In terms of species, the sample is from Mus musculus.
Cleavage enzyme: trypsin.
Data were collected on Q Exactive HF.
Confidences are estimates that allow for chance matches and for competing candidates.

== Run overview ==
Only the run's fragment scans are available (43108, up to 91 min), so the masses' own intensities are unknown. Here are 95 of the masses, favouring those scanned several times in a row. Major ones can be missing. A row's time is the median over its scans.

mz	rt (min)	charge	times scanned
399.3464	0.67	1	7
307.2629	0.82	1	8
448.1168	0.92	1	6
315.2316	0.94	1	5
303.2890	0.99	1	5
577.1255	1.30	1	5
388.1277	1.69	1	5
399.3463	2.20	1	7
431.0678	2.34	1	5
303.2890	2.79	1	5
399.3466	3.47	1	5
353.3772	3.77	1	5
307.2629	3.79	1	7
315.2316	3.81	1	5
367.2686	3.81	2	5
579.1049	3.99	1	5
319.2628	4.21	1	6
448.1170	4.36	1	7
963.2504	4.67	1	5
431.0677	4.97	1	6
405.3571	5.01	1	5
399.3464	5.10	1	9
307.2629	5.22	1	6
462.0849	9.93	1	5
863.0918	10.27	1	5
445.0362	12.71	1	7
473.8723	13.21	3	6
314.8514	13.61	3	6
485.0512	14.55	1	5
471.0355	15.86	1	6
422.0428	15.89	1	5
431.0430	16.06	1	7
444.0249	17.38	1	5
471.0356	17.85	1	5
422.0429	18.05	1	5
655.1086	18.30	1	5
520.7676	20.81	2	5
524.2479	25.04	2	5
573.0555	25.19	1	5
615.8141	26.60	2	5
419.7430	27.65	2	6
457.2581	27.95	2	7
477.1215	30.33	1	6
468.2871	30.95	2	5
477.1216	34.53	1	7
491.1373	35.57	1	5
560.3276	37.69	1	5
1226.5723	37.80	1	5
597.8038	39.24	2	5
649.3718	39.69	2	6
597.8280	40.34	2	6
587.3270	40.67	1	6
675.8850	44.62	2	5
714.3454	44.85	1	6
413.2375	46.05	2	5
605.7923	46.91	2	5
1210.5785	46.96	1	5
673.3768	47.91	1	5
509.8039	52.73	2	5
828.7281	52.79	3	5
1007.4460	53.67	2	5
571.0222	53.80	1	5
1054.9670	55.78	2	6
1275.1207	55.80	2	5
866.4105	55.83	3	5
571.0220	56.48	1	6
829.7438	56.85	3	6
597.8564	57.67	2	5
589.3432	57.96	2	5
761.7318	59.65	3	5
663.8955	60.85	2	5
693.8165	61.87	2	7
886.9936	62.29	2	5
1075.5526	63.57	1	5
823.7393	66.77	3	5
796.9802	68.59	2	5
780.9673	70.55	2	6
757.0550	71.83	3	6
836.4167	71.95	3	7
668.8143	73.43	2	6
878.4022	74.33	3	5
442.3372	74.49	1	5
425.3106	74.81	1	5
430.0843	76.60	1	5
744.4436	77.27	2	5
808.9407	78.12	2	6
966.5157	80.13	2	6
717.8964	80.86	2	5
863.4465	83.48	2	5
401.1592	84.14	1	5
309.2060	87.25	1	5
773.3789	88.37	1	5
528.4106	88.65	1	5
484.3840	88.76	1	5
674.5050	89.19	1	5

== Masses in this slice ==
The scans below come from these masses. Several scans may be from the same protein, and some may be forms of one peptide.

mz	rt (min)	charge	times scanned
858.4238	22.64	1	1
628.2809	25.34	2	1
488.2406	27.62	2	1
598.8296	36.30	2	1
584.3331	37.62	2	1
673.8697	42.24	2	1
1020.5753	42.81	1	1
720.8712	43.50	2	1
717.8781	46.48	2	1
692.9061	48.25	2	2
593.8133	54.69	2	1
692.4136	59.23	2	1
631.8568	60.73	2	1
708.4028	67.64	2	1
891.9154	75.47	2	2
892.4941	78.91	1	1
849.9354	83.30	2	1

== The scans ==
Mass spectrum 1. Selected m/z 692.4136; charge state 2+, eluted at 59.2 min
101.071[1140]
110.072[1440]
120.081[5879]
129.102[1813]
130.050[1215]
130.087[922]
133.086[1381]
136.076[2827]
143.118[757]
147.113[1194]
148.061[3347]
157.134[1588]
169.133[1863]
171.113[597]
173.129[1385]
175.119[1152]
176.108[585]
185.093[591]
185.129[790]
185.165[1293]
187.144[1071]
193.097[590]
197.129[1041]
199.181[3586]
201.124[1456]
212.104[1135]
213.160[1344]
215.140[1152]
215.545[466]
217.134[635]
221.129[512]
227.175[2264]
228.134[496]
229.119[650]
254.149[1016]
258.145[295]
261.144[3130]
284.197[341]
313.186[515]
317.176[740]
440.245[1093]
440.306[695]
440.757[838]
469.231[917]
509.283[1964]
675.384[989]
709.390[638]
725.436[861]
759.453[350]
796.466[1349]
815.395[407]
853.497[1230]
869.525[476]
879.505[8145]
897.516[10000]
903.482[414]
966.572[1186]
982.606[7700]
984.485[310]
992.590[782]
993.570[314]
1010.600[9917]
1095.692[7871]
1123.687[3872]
Interpretation: GLLRPSTATLLLE
P(correct): 0.99
Source protein: Plectin (Plec, Q9QXS1)
Peak assignments: 130.050 [y1-H2O+]; 143.118 [a2+]; 148.061 [y1+]; 171.113 [b2+]; 261.144 [y2+]; 284.197 [b3+]; 725.436 [b7+]; 796.466 [b8+]; 869.525 [a9+]; 879.505 [b9-H2O+]; 897.516 [b9+]; 982.606 [a10+]; 992.590 [b10-H2O+]; 993.570 [b10-NH3+]; 1010.600 [b10+]; 1095.692 [a11+]; 1123.687 [b11+]

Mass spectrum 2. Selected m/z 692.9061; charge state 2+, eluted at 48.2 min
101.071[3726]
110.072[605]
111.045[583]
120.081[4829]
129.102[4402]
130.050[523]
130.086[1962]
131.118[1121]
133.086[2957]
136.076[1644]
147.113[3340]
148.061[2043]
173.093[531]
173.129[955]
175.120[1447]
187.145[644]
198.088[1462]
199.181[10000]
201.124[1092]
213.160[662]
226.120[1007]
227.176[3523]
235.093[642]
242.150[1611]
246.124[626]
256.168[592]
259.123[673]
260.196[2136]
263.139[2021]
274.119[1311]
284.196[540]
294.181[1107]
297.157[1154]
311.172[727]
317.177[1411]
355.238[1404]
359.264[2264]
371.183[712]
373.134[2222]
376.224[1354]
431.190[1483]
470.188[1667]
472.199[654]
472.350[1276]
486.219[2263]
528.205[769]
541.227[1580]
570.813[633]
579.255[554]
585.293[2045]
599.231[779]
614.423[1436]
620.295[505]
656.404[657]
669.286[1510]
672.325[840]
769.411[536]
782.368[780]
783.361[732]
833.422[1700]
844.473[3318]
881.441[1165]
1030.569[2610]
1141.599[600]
Interpretation: ILQSVDDAAIVIK
P(correct): 0.99
Source protein: Interleukin enhancer-binding factor 3 (Ilf3, Q9Z1X4)
Peak assignments: 101.071 [Imm-Q]; 129.102 [y1-H2O+]; 130.086 [y1-NH3+]; 147.113 [y1+]; 199.181 [a2+]; 227.176 [b2+]; 256.168 [int(AAI)]; 260.196 [y2+]; 284.196 [int(AIV)]; 355.238 [b3+]; 359.264 [y3+]; 373.134 [int(DDAA)]; 472.350 [y4+]; 570.813 [y11-H2O++]; 614.423 [y6+]; 844.473 [y8+]; 1030.569 [y10+]; 1141.599 [y11-NH3+]

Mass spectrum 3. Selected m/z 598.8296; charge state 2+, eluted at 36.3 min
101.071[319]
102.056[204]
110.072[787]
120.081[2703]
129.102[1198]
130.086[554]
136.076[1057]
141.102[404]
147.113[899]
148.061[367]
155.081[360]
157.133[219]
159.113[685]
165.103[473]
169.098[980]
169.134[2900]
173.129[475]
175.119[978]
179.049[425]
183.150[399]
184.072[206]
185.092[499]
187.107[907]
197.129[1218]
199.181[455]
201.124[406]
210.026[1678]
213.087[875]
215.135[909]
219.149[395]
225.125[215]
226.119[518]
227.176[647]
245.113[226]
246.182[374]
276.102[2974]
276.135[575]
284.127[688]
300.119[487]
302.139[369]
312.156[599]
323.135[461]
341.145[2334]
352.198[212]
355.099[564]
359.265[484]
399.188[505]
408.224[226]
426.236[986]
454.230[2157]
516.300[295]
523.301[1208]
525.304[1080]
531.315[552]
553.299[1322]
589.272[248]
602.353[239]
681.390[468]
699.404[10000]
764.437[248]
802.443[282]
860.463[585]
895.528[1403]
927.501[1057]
Interpretation: VSDPVPAGDLVK
P(correct): 0.99
Source protein: Protein-glutamine gamma-glutamyltransferase 2 (Tgm2, P21981)
Peak assignments: 129.102 [y1-H2O+]; 130.086 [y1-NH3+]; 147.113 [y1+]; 159.113 [a2+]; 169.098 [b2-H2O+]; 187.107 [b2+]; 226.119 [int(PAG)]; 246.182 [y2+]; 284.127 [b3-H2O+]; 300.119 [int(SDP)]; 302.139 [b3+]; 312.156 [int(DPV)]; 341.145 [int(PAGD)]; 359.265 [y3+]; 399.188 [b4+]; 454.230 [int(PAGDL)]; 531.315 [y5+]; 553.299 [int(PAGDLV)]; 602.353 [y6+]; 681.390 [y7-H2O+]; 699.404 [y7+]; 895.528 [y9+]

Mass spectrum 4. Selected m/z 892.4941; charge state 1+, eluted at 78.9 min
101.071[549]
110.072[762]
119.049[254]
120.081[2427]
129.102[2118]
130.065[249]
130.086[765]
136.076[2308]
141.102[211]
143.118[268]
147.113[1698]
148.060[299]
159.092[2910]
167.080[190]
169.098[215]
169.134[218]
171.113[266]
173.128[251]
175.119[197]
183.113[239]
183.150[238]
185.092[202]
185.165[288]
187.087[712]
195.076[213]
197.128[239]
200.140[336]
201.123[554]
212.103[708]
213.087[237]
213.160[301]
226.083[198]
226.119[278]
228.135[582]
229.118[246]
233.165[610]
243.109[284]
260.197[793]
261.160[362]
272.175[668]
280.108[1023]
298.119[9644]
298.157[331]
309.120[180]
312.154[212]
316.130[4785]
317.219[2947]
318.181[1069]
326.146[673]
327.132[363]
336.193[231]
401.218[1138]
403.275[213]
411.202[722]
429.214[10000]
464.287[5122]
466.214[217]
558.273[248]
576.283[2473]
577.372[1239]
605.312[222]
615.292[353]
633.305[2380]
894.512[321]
Interpretation: [+42.0106]-SWLFGIK
P(correct): 0.99
Source protein: ATPase family AAA domain-containing protein 3A (Atad3a, Q925I1)
Peak assignments: 120.081 [Imm-F]; 129.102 [y1-H2O+]; 143.118 [int(GI-CO)]; 147.113 [y1+]; 159.092 [Imm-W]; 171.113 [int(GI)]; 233.165 [int(LF-CO)]; 260.197 [y2+]; 261.160 [int(LF)]; 316.130 [b2+]; 317.219 [y3+]; 318.181 [int(LFG)]; 401.218 [a3+]; 429.214 [b3+]; 464.287 [y4+]; 558.273 [b4-H2O+]; 576.283 [b4+]; 577.372 [y5+]; 605.312 [a5+]; 615.292 [b5-H2O+]; 633.305 [b5+]

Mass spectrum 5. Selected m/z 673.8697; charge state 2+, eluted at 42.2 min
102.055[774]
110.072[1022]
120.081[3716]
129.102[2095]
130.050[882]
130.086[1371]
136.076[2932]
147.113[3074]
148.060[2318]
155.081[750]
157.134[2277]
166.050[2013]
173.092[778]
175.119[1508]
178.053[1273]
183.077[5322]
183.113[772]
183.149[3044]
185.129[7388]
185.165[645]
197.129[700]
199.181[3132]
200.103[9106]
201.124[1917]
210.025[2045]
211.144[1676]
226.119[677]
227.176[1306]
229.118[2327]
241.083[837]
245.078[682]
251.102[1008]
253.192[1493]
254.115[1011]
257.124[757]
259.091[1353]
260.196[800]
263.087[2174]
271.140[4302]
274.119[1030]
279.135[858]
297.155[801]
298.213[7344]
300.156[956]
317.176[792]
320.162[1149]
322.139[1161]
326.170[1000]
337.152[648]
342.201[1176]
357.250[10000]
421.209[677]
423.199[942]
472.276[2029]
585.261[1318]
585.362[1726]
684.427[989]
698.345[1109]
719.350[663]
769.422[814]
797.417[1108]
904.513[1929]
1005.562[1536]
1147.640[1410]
Interpretation: AQAATGYVIDPIK
P(correct): 0.99
Source protein: Plectin (Plec, Q9QXS1)
Peak assignments: 129.102 [y1-H2O+]; 130.086 [y1-NH3+]; 136.076 [Imm-Y]; 147.113 [y1+]; 183.077 [b2-NH3+]; 200.103 [b2+]; 254.115 [b3-NH3+]; 260.196 [y2+]; 271.140 [b3+]; 320.162 [int(GYV)]; 322.139 [int(TGY)]; 326.170 [int(IDP)]; 357.250 [y3+]; 421.209 [int(TGYV)]; 472.276 [y4+]; 585.362 [y5+]; 684.427 [y6+]; 904.513 [y8+]; 1005.562 [y9+]; 1147.640 [y11+]

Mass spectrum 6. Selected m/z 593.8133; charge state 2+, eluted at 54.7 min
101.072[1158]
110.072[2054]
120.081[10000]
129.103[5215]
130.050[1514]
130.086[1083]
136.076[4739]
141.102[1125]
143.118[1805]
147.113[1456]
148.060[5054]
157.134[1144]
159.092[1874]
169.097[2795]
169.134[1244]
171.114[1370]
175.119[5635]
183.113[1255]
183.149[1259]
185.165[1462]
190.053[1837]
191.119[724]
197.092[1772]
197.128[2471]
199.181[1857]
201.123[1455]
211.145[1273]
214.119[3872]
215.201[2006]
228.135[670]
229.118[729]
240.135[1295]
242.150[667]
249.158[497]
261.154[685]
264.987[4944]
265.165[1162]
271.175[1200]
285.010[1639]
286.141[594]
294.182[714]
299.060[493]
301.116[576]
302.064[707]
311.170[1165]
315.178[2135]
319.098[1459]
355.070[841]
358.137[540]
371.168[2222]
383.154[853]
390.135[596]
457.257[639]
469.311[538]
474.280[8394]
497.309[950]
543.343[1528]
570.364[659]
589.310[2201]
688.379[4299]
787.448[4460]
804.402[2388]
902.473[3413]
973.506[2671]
Interpretation: VNADVVDWIR
P(correct): 0.99
Source protein: Protein-glutamine gamma-glutamyltransferase 2 (Tgm2, P21981)
Peak assignments: 159.092 [Imm-W]; 175.119 [y1+]; 197.092 [b2-NH3+]; 214.119 [b2+]; 271.175 [y2-NH3+]; 286.141 [int(ADV)]; 301.116 [int(NAD)]; 383.154 [b4-NH3+]; 457.257 [y3-NH3+]; 474.280 [y3+]; 589.310 [y4+]; 688.379 [y5+]; 787.448 [y6+]; 902.473 [y7+]; 973.506 [y8+]

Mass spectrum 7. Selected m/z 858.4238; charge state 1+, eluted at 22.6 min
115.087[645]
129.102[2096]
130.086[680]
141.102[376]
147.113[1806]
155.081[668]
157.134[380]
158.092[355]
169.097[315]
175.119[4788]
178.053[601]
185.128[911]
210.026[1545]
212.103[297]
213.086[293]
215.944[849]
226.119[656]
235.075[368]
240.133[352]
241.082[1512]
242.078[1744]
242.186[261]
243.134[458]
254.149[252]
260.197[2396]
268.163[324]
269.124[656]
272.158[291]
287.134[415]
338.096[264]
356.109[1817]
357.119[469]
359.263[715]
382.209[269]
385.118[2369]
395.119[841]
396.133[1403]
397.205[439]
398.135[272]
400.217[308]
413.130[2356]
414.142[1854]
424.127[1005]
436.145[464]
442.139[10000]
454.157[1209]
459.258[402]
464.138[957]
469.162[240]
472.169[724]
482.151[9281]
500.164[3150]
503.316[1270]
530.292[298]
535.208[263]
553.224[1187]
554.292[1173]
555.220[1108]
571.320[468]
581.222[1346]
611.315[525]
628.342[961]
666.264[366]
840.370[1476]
Interpretation: [-17.0265]-QEDGSVLK
P(correct): 0.99
Source protein: Protein-glutamine gamma-glutamyltransferase 2 (Tgm2, P21981)
Peak assignments: 129.102 [y1-H2O+]; 147.113 [y1+]; 213.086 [a2+]; 241.082 [b2+]; 242.186 [y2-H2O+]; 260.197 [y2+]; 356.109 [b3+]; 359.263 [y3+]; 395.119 [b4-H2O+]; 413.130 [b4+]; 472.169 [a5+]; 482.151 [b5-H2O+]; 500.164 [b5+]; 503.316 [y5+]; 581.222 [b6-H2O+]

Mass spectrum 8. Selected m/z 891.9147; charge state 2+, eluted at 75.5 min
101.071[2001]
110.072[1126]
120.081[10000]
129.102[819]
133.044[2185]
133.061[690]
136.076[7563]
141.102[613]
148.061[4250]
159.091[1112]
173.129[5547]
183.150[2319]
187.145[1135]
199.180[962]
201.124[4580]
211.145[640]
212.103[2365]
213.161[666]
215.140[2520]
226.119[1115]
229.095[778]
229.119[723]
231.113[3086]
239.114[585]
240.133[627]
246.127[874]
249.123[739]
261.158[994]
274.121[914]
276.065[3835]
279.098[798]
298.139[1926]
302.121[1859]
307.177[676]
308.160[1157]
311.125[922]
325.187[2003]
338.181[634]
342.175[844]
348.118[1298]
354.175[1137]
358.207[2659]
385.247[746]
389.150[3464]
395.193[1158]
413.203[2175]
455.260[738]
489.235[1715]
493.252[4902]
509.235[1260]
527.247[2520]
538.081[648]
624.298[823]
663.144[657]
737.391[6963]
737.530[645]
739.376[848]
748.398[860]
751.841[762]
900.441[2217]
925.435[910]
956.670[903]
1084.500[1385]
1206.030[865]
Interpretation: NPLSDPLYDC[+57.0215]IFTVE
P(correct): 0.99
Source protein: Protein-glutamine gamma-glutamyltransferase 2 (Tgm2, P21981)
Peak assignments: 120.081 [Imm-F]; 133.044 [Imm-C(cam)]; 136.076 [Imm-Y]; 148.061 [y1+]; 212.103 [b2+]; 229.119 [y2-H2O+]; 307.177 [b3-H2O+]; 308.160 [b3-NH3+]; 325.187 [b3+]; 389.150 [int(DC[+57.0215]I)]; 395.193 [b4-NH3+]; 413.203 [int(PLSD)]; 489.235 [int(DPLY)]; 509.235 [b5-H2O+]; 527.247 [b5+]; 624.298 [b6+]; 737.391 [b7+]; 900.441 [b8+]

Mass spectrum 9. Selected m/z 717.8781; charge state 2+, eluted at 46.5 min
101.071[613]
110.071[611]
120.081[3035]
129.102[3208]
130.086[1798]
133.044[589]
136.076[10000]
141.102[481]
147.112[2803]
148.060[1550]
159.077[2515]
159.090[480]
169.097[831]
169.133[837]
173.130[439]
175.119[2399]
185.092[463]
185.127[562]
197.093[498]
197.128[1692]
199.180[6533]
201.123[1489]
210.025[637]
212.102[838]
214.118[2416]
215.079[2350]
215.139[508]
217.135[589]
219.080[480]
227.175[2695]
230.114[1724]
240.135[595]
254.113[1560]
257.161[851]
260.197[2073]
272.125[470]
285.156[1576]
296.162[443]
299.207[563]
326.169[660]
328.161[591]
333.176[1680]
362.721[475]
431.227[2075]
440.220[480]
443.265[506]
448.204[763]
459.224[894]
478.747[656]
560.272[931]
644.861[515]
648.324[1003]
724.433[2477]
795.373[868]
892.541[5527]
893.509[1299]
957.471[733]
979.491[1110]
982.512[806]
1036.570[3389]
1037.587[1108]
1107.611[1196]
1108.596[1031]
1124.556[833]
Interpretation: LLTGASPFTVDGEK
P(correct): 0.99
Source protein: Ribosomal protein S6 kinase alpha-5 (Rps6ka5, Q8C050)
Peak assignments: 120.081 [Imm-F]; 129.102 [y1-H2O+]; 130.086 [y1-NH3+]; 147.112 [y1+]; 199.180 [a2+]; 212.102 [int(TGA-H2O)]; 227.175 [b2+]; 230.114 [int(TGA)]; 272.125 [int(VDG)]; 333.176 [y3+]; 448.204 [y4+]; 560.272 [int(PFTVD)]; 648.324 [y6+]; 795.373 [y7+]; 979.491 [y9+]

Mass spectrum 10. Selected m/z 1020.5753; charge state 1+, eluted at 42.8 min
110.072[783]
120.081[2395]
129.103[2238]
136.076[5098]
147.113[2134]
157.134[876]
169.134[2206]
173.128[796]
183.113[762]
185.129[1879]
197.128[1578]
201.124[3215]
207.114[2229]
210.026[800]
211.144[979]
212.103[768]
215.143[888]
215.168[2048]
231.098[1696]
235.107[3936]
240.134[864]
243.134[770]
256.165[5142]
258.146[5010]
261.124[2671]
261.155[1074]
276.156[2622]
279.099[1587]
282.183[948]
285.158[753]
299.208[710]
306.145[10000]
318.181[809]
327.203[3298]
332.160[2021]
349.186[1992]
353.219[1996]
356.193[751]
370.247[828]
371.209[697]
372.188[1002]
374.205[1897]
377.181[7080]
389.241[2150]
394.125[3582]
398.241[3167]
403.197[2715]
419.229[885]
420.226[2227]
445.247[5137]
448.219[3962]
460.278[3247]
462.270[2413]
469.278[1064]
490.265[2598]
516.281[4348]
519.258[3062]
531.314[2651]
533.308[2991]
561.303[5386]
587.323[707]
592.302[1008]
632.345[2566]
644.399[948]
Interpretation: AYAALAALEK
P(correct): 0.99
Source protein: Interleukin enhancer-binding factor 3 (Ilf3, Q9Z1X4)
Peak assignments: 129.103 [y1-H2O+]; 136.076 [Imm-Y]; 147.113 [y1+]; 207.114 [a2+]; 235.107 [b2+]; 256.165 [int(AAL)]; 258.146 [y2-H2O+]; 276.156 [y2+]; 306.145 [b3+]; 327.203 [int(AALA)]; 349.186 [a4+]; 377.181 [b4+]; 389.241 [y3+]; 419.229 [int(YAAL)]; 460.278 [y4+]; 462.270 [a5+]; 490.265 [b5+]; 531.314 [y5+]; 533.308 [a6+]; 561.303 [b6+]; 632.345 [b7+]; 644.399 [y6+]

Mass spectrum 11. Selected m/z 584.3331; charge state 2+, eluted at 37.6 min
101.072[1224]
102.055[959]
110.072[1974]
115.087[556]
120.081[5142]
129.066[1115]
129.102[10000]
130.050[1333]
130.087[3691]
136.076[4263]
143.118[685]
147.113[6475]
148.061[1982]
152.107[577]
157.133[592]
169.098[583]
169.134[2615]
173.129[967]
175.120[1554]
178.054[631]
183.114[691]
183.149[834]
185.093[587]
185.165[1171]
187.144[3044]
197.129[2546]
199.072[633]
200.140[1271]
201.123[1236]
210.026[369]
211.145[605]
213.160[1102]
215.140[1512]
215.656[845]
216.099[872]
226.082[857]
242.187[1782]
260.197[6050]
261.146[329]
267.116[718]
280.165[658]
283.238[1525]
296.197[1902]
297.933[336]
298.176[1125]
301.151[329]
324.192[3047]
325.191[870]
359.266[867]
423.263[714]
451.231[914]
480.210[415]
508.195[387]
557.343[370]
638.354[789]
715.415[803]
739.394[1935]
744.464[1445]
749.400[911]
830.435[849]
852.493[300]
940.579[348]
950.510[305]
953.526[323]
Interpretation: LTTLTSQYIK
P(correct): 0.99
Source protein: Plectin (Plec, Q9QXS1)
Peak assignments: 101.072 [Imm-Q]; 129.102 [y1-H2O+]; 130.087 [y1-NH3+]; 136.076 [Imm-Y]; 147.113 [y1+]; 187.144 [a2+]; 197.129 [b2-H2O+]; 215.140 [b2+]; 242.187 [y2-H2O+]; 260.197 [y2+]; 298.176 [b3-H2O+]; 423.263 [y3+]; 480.210 [int(TSQY)]; 638.354 [y5+]; 739.394 [y6+]; 852.493 [y7+]; 953.526 [y8+]

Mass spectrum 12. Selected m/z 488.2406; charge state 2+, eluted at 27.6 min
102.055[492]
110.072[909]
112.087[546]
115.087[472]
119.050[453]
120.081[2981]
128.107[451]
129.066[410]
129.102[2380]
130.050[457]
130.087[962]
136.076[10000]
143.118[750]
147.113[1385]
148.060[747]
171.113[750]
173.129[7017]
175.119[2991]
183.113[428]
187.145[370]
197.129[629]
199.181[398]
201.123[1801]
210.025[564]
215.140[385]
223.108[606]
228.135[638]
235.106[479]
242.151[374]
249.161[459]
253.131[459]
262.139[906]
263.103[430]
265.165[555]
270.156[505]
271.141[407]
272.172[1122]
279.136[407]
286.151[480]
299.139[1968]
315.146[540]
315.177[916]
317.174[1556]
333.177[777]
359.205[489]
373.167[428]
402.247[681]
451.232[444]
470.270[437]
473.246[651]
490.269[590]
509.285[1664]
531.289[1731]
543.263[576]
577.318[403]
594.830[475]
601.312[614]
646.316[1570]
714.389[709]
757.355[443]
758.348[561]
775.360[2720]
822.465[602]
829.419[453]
Interpretation: SIEDELNR
P(correct): 0.85
Source protein: NPC intracellular cholesterol transporter 1 (Npc1, O35604) (or a close relative)
Peak assignments: 102.055 [Imm-E]; 112.087 [Imm-R-NH3]; 173.129 [a2+]; 175.119 [y1+]; 183.113 [b2-H2O+]; 201.123 [b2+]; 315.146 [y5-NH3++]; 402.247 [y3+]; 531.289 [y4+]; 646.316 [y5+]; 757.355 [y6-H2O+]; 775.360 [y6+]

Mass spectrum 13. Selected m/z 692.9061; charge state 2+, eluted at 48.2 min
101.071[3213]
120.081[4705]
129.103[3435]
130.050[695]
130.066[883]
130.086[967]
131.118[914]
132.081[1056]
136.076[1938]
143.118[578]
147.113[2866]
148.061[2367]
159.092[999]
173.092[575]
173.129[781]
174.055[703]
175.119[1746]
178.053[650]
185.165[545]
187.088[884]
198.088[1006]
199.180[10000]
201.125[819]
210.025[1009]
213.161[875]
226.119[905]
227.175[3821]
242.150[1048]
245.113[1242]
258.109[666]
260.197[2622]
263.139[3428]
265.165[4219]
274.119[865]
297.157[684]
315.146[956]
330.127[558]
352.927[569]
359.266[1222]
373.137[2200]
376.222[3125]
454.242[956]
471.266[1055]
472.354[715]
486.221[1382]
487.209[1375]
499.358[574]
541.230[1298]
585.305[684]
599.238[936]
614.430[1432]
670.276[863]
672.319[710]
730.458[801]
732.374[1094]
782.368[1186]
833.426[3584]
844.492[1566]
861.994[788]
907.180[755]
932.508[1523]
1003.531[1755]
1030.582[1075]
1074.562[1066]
The same precursor as scan 2 and at about the same time. Shared peaks include scan 2's b2+, y1+, y2+, y3+, y4+, y6+, y8+ and y10+.
Interpretation: ILQSVDDAAIVIK
P(correct): 0.99
Source protein: Interleukin enhancer-binding factor 3 (Ilf3, Q9Z1X4)
Peak assignments: 101.071 [Imm-Q]; 129.103 [y1-H2O+]; 130.086 [y1-NH3+]; 147.113 [y1+]; 199.180 [a2+]; 227.175 [b2+]; 258.109 [int(DAA)]; 260.197 [y2+]; 359.266 [y3+]; 373.137 [int(DDAA)]; 472.354 [y4+]; 614.430 [y6+]; 844.492 [y8+]; 1030.582 [y10+]

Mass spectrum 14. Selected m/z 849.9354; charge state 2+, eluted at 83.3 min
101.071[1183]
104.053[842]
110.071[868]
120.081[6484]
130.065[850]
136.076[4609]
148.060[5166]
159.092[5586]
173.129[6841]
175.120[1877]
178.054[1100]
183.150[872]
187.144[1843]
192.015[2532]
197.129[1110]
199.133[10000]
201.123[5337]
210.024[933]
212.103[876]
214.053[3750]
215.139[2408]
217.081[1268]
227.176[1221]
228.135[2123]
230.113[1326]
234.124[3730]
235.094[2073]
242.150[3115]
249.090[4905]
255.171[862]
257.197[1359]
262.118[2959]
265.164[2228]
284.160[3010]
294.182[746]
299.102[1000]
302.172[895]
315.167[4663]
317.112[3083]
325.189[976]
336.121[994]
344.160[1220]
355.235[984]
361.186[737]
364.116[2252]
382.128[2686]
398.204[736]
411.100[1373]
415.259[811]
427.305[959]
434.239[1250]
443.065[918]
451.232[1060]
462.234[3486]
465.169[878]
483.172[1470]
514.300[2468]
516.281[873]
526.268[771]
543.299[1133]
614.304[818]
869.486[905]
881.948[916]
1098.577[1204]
Interpretation: SLNFVSTLLQITM[+15.9949]SE
P(correct): 0.99
Source protein: Importin-7 (Ipo7, Q9EPL8)
Peak assignments: 101.071 [Imm-Q]; 104.053 [Imm-M]; 120.081 [Imm-F]; 148.060 [y1+]; 173.129 [a2+]; 201.123 [b2+]; 217.081 [y2-H2O+]; 235.094 [y2+]; 284.160 [int(STL-H2O)]; 302.172 [int(STL)]; 315.167 [b3+]; 336.121 [int(TM[+15.9949]S)]; 355.235 [int(LLQ)]; 361.186 [int(NFV)]; 364.116 [y3-H2O+]; 382.128 [y3+]; 434.239 [a4+]; 462.234 [b4+]; 465.169 [y4-H2O+]; 483.172 [y4+]; 543.299 [b5-H2O+]

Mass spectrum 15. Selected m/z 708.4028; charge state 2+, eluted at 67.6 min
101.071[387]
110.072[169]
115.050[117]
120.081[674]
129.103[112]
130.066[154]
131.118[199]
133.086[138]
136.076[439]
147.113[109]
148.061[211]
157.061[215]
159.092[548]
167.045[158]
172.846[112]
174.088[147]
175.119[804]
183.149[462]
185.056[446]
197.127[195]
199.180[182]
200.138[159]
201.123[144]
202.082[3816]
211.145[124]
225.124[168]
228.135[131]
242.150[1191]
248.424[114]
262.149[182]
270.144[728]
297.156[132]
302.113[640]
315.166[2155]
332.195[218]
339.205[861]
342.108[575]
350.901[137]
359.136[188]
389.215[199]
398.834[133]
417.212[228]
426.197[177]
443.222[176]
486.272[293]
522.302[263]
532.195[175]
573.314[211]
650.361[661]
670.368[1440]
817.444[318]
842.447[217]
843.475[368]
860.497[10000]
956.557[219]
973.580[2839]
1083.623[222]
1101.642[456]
Interpretation: SNLQLPLQFLSR
P(correct): 0.99
Source protein: NPC intracellular cholesterol transporter 1 (Npc1, O35604)
Peak assignments: 101.071 [Imm-Q]; 120.081 [Imm-F]; 174.088 [a2+]; 175.119 [y1+]; 183.149 [int(LP-CO)]; 185.056 [b2-NH3+]; 200.138 [int(NL-CO)]; 201.123 [int(LS)]; 202.082 [b2+]; 211.145 [int(LP)]; 228.135 [int(NL)]; 242.150 [int(LQ)]; 262.149 [y2+]; 297.156 [b3-H2O+]; 315.166 [b3+]; 389.215 [int(LQF)]; 426.197 [b4-NH3+]; 443.222 [b4+]; 486.272 [int(PLQF)]; 522.302 [y4+]; 650.361 [y5+]; 843.475 [y7-NH3+]; 860.497 [y7+]; 956.557 [y8-NH3+]; 973.580 [y8+]; 1083.623 [y9-H2O+]; 1101.642 [y9+]

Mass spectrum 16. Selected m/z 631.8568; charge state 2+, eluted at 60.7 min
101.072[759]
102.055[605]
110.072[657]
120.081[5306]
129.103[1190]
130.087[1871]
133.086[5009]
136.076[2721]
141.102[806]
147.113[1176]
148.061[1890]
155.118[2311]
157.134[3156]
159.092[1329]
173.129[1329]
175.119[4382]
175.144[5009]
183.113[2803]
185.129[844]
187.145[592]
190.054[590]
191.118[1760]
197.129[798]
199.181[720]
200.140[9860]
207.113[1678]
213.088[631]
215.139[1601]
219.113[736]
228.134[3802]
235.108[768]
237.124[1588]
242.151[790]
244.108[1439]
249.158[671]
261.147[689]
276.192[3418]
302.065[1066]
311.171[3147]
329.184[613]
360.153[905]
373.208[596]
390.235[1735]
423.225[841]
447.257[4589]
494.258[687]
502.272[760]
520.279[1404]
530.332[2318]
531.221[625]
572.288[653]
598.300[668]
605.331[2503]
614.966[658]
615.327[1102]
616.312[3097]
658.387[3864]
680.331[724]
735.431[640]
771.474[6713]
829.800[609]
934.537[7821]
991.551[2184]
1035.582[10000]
Interpretation: NLTYLQLLER
P(correct): 0.99
Source protein: Plectin (Plec, Q9QXS1) (or a close relative)
Peak assignments: 101.072 [Imm-Q]; 102.055 [Imm-E]; 136.076 [Imm-Y]; 175.119 [y1+]; 187.145 [int(LT-CO)]; 197.129 [int(LT-H2O)]; 200.140 [a2+]; 215.139 [int(LT)]; 228.134 [b2+]; 242.151 [int(LQ)]; 311.171 [b3-H2O+]; 329.184 [b3+]; 530.332 [y4+]; 605.331 [b5+]; 658.387 [y5+]; 771.474 [y6+]; 934.537 [y7+]; 1035.582 [y8+]

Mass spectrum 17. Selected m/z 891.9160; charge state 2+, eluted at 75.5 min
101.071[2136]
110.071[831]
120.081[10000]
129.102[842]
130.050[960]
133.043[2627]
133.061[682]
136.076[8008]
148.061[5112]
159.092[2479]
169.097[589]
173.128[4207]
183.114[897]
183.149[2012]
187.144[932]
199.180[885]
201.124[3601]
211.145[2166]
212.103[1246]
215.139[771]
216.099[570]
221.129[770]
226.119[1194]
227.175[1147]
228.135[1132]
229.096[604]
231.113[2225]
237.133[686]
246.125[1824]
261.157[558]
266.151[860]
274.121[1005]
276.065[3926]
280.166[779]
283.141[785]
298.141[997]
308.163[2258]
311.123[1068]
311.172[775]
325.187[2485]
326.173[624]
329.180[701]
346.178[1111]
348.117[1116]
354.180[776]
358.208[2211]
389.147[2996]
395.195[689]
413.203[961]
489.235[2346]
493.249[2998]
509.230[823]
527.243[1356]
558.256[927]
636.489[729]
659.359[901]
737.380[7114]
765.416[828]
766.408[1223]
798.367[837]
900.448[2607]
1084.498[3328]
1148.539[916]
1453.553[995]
Same precursor as scan 8 and at about the same time. Shared peaks include scan 8's b2+, b3+, b5+, b7+, b8+ and y1+.
Interpretation: NPLSDPLYDC[+57.0215]IFTVE
P(correct): 0.85
Source protein: Protein-glutamine gamma-glutamyltransferase 2 (Tgm2, P21981)
Peak assignments: 120.081 [Imm-F]; 130.050 [y1-H2O+]; 133.043 [Imm-C(cam)]; 136.076 [Imm-Y]; 148.061 [y1+]; 212.103 [b2+]; 308.163 [b3-NH3+]; 325.187 [b3+]; 326.173 [int(DPL)]; 389.147 [int(DC[+57.0215]I)]; 395.195 [b4-NH3+]; 413.203 [int(PLSD)]; 489.235 [int(DPLY)]; 509.230 [b5-H2O+]; 527.243 [b5+]; 737.380 [b7+]; 900.448 [b8+]

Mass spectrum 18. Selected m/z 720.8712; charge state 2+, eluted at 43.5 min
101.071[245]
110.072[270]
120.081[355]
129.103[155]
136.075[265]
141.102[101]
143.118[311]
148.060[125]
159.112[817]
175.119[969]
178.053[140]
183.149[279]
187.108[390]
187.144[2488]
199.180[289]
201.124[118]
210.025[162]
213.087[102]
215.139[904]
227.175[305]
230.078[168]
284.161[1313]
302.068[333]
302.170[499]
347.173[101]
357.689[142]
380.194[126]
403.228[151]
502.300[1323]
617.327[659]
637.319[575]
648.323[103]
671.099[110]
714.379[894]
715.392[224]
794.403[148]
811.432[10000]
Interpretation: TLSVNDPPDVLDR
P(correct): 0.99
Source protein: Interleukin enhancer-binding factor 3 (Ilf3, Q9Z1X4)
Peak assignments: 159.112 [int(SV-CO)]; 175.119 [y1+]; 187.108 [int(SV)]; 187.144 [a2+]; 201.124 [int(LS)]; 213.087 [int(DP)]; 215.139 [b2+]; 230.078 [int(ND)]; 284.161 [b3-H2O+]; 302.170 [b3+]; 357.689 [y6++]; 403.228 [y3+]; 502.300 [y4+]; 617.327 [y5+]; 637.319 [int(PPDVLD)]; 714.379 [y6+]; 794.403 [y7-NH3+]; 811.432 [y7+]

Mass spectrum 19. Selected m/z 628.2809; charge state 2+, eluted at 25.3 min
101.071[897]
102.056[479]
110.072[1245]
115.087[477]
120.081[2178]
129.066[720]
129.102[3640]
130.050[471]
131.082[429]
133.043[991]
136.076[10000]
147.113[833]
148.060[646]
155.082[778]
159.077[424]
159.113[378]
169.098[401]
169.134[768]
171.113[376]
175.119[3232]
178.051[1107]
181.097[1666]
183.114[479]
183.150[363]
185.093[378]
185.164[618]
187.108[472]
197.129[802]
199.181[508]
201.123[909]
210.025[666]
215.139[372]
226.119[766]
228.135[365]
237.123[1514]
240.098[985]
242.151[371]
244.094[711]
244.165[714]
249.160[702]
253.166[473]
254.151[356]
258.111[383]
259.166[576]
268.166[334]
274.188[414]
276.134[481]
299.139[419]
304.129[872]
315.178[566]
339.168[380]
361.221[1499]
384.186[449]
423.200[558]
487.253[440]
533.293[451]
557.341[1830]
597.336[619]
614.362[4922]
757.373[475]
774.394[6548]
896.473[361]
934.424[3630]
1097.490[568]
Interpretation: GTYC[+57.0215]C[+57.0215]GPVSVR
P(correct): 0.99
Source protein: Protein-glutamine gamma-glutamyltransferase 2 (Tgm2, P21981)
Peak assignments: 131.082 [a2+]; 133.043 [Imm-C(cam)]; 136.076 [Imm-Y]; 155.082 [int(GP)]; 159.077 [b2+]; 159.113 [int(VS-CO)]; 169.098 [int(VS-H2O)]; 169.134 [int(PV-CO)]; 175.119 [y1+]; 187.108 [int(VS)]; 197.129 [int(PV)]; 254.151 [int(GPV)]; 274.188 [y2+]; 304.129 [b3-H2O+]; 361.221 [y3+]; 557.341 [y5+]; 597.336 [y6-NH3+]; 614.362 [y6+]; 757.373 [y7-NH3+]; 774.394 [y7+]; 934.424 [y8+]; 1097.490 [y9+]

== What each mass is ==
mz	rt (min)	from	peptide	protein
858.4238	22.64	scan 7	[-17.0265]-QEDGSVLK	Tgm2
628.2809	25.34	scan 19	GTYC[+57.0215]C[+57.0215]GPVSVR	Tgm2
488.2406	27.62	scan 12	SIEDELNR	Npc1 (or a close relative)
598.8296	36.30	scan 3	VSDPVPAGDLVK	Tgm2
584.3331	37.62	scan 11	LTTLTSQYIK	Plec
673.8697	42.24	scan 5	AQAATGYVIDPIK	Plec
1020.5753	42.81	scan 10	AYAALAALEK	Ilf3
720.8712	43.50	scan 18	TLSVNDPPDVLDR	Ilf3
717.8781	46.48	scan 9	LLTGASPFTVDGEK	Rps6ka5
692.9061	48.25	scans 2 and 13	ILQSVDDAAIVIK	Ilf3
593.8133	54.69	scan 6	VNADVVDWIR	Tgm2
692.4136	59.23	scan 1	GLLRPSTATLLLE	Plec
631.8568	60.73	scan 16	NLTYLQLLER	Plec (or a close relative)
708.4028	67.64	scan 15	SNLQLPLQFLSR	Npc1
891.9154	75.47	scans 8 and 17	NPLSDPLYDC[+57.0215]IFTVE	Tgm2
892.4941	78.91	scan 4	[+42.0106]-SWLFGIK	Atad3a
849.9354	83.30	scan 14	SLNFVSTLLQITM[+15.9949]SE	Ipo7

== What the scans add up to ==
- Scans 1, 5, 11 and 16: 4 peptides of Plectin (Plec, Q9QXS1). These scans cover residues 1471-1480, 3005-3014, 3522-3534 and 4113-4125 of its 4691 residues. 1 of the peptides could also come from a close relative.
- Scans 2, 10, 13 and 18: 3 peptides of Interleukin enhancer-binding factor 3 (Ilf3, Q9Z1X4). These scans cover residues 146-158, 188-200 and 578-587 of its 898 residues.
- Scans 3, 6, 7, 8, 17 and 19: 5 peptides of Protein-glutamine gamma-glutamyltransferase 2 (Tgm2, P21981). These scans cover residues 367-377, 397-414, 610-624 and 637-648 of its 686 residues.
- Scans 12 and 15: 2 peptides of NPC intracellular cholesterol transporter 1 (Npc1, O35604). These scans cover residues 85-96 and 608-615 of its 1277 residues. 1 of the peptides could also come from a close relative.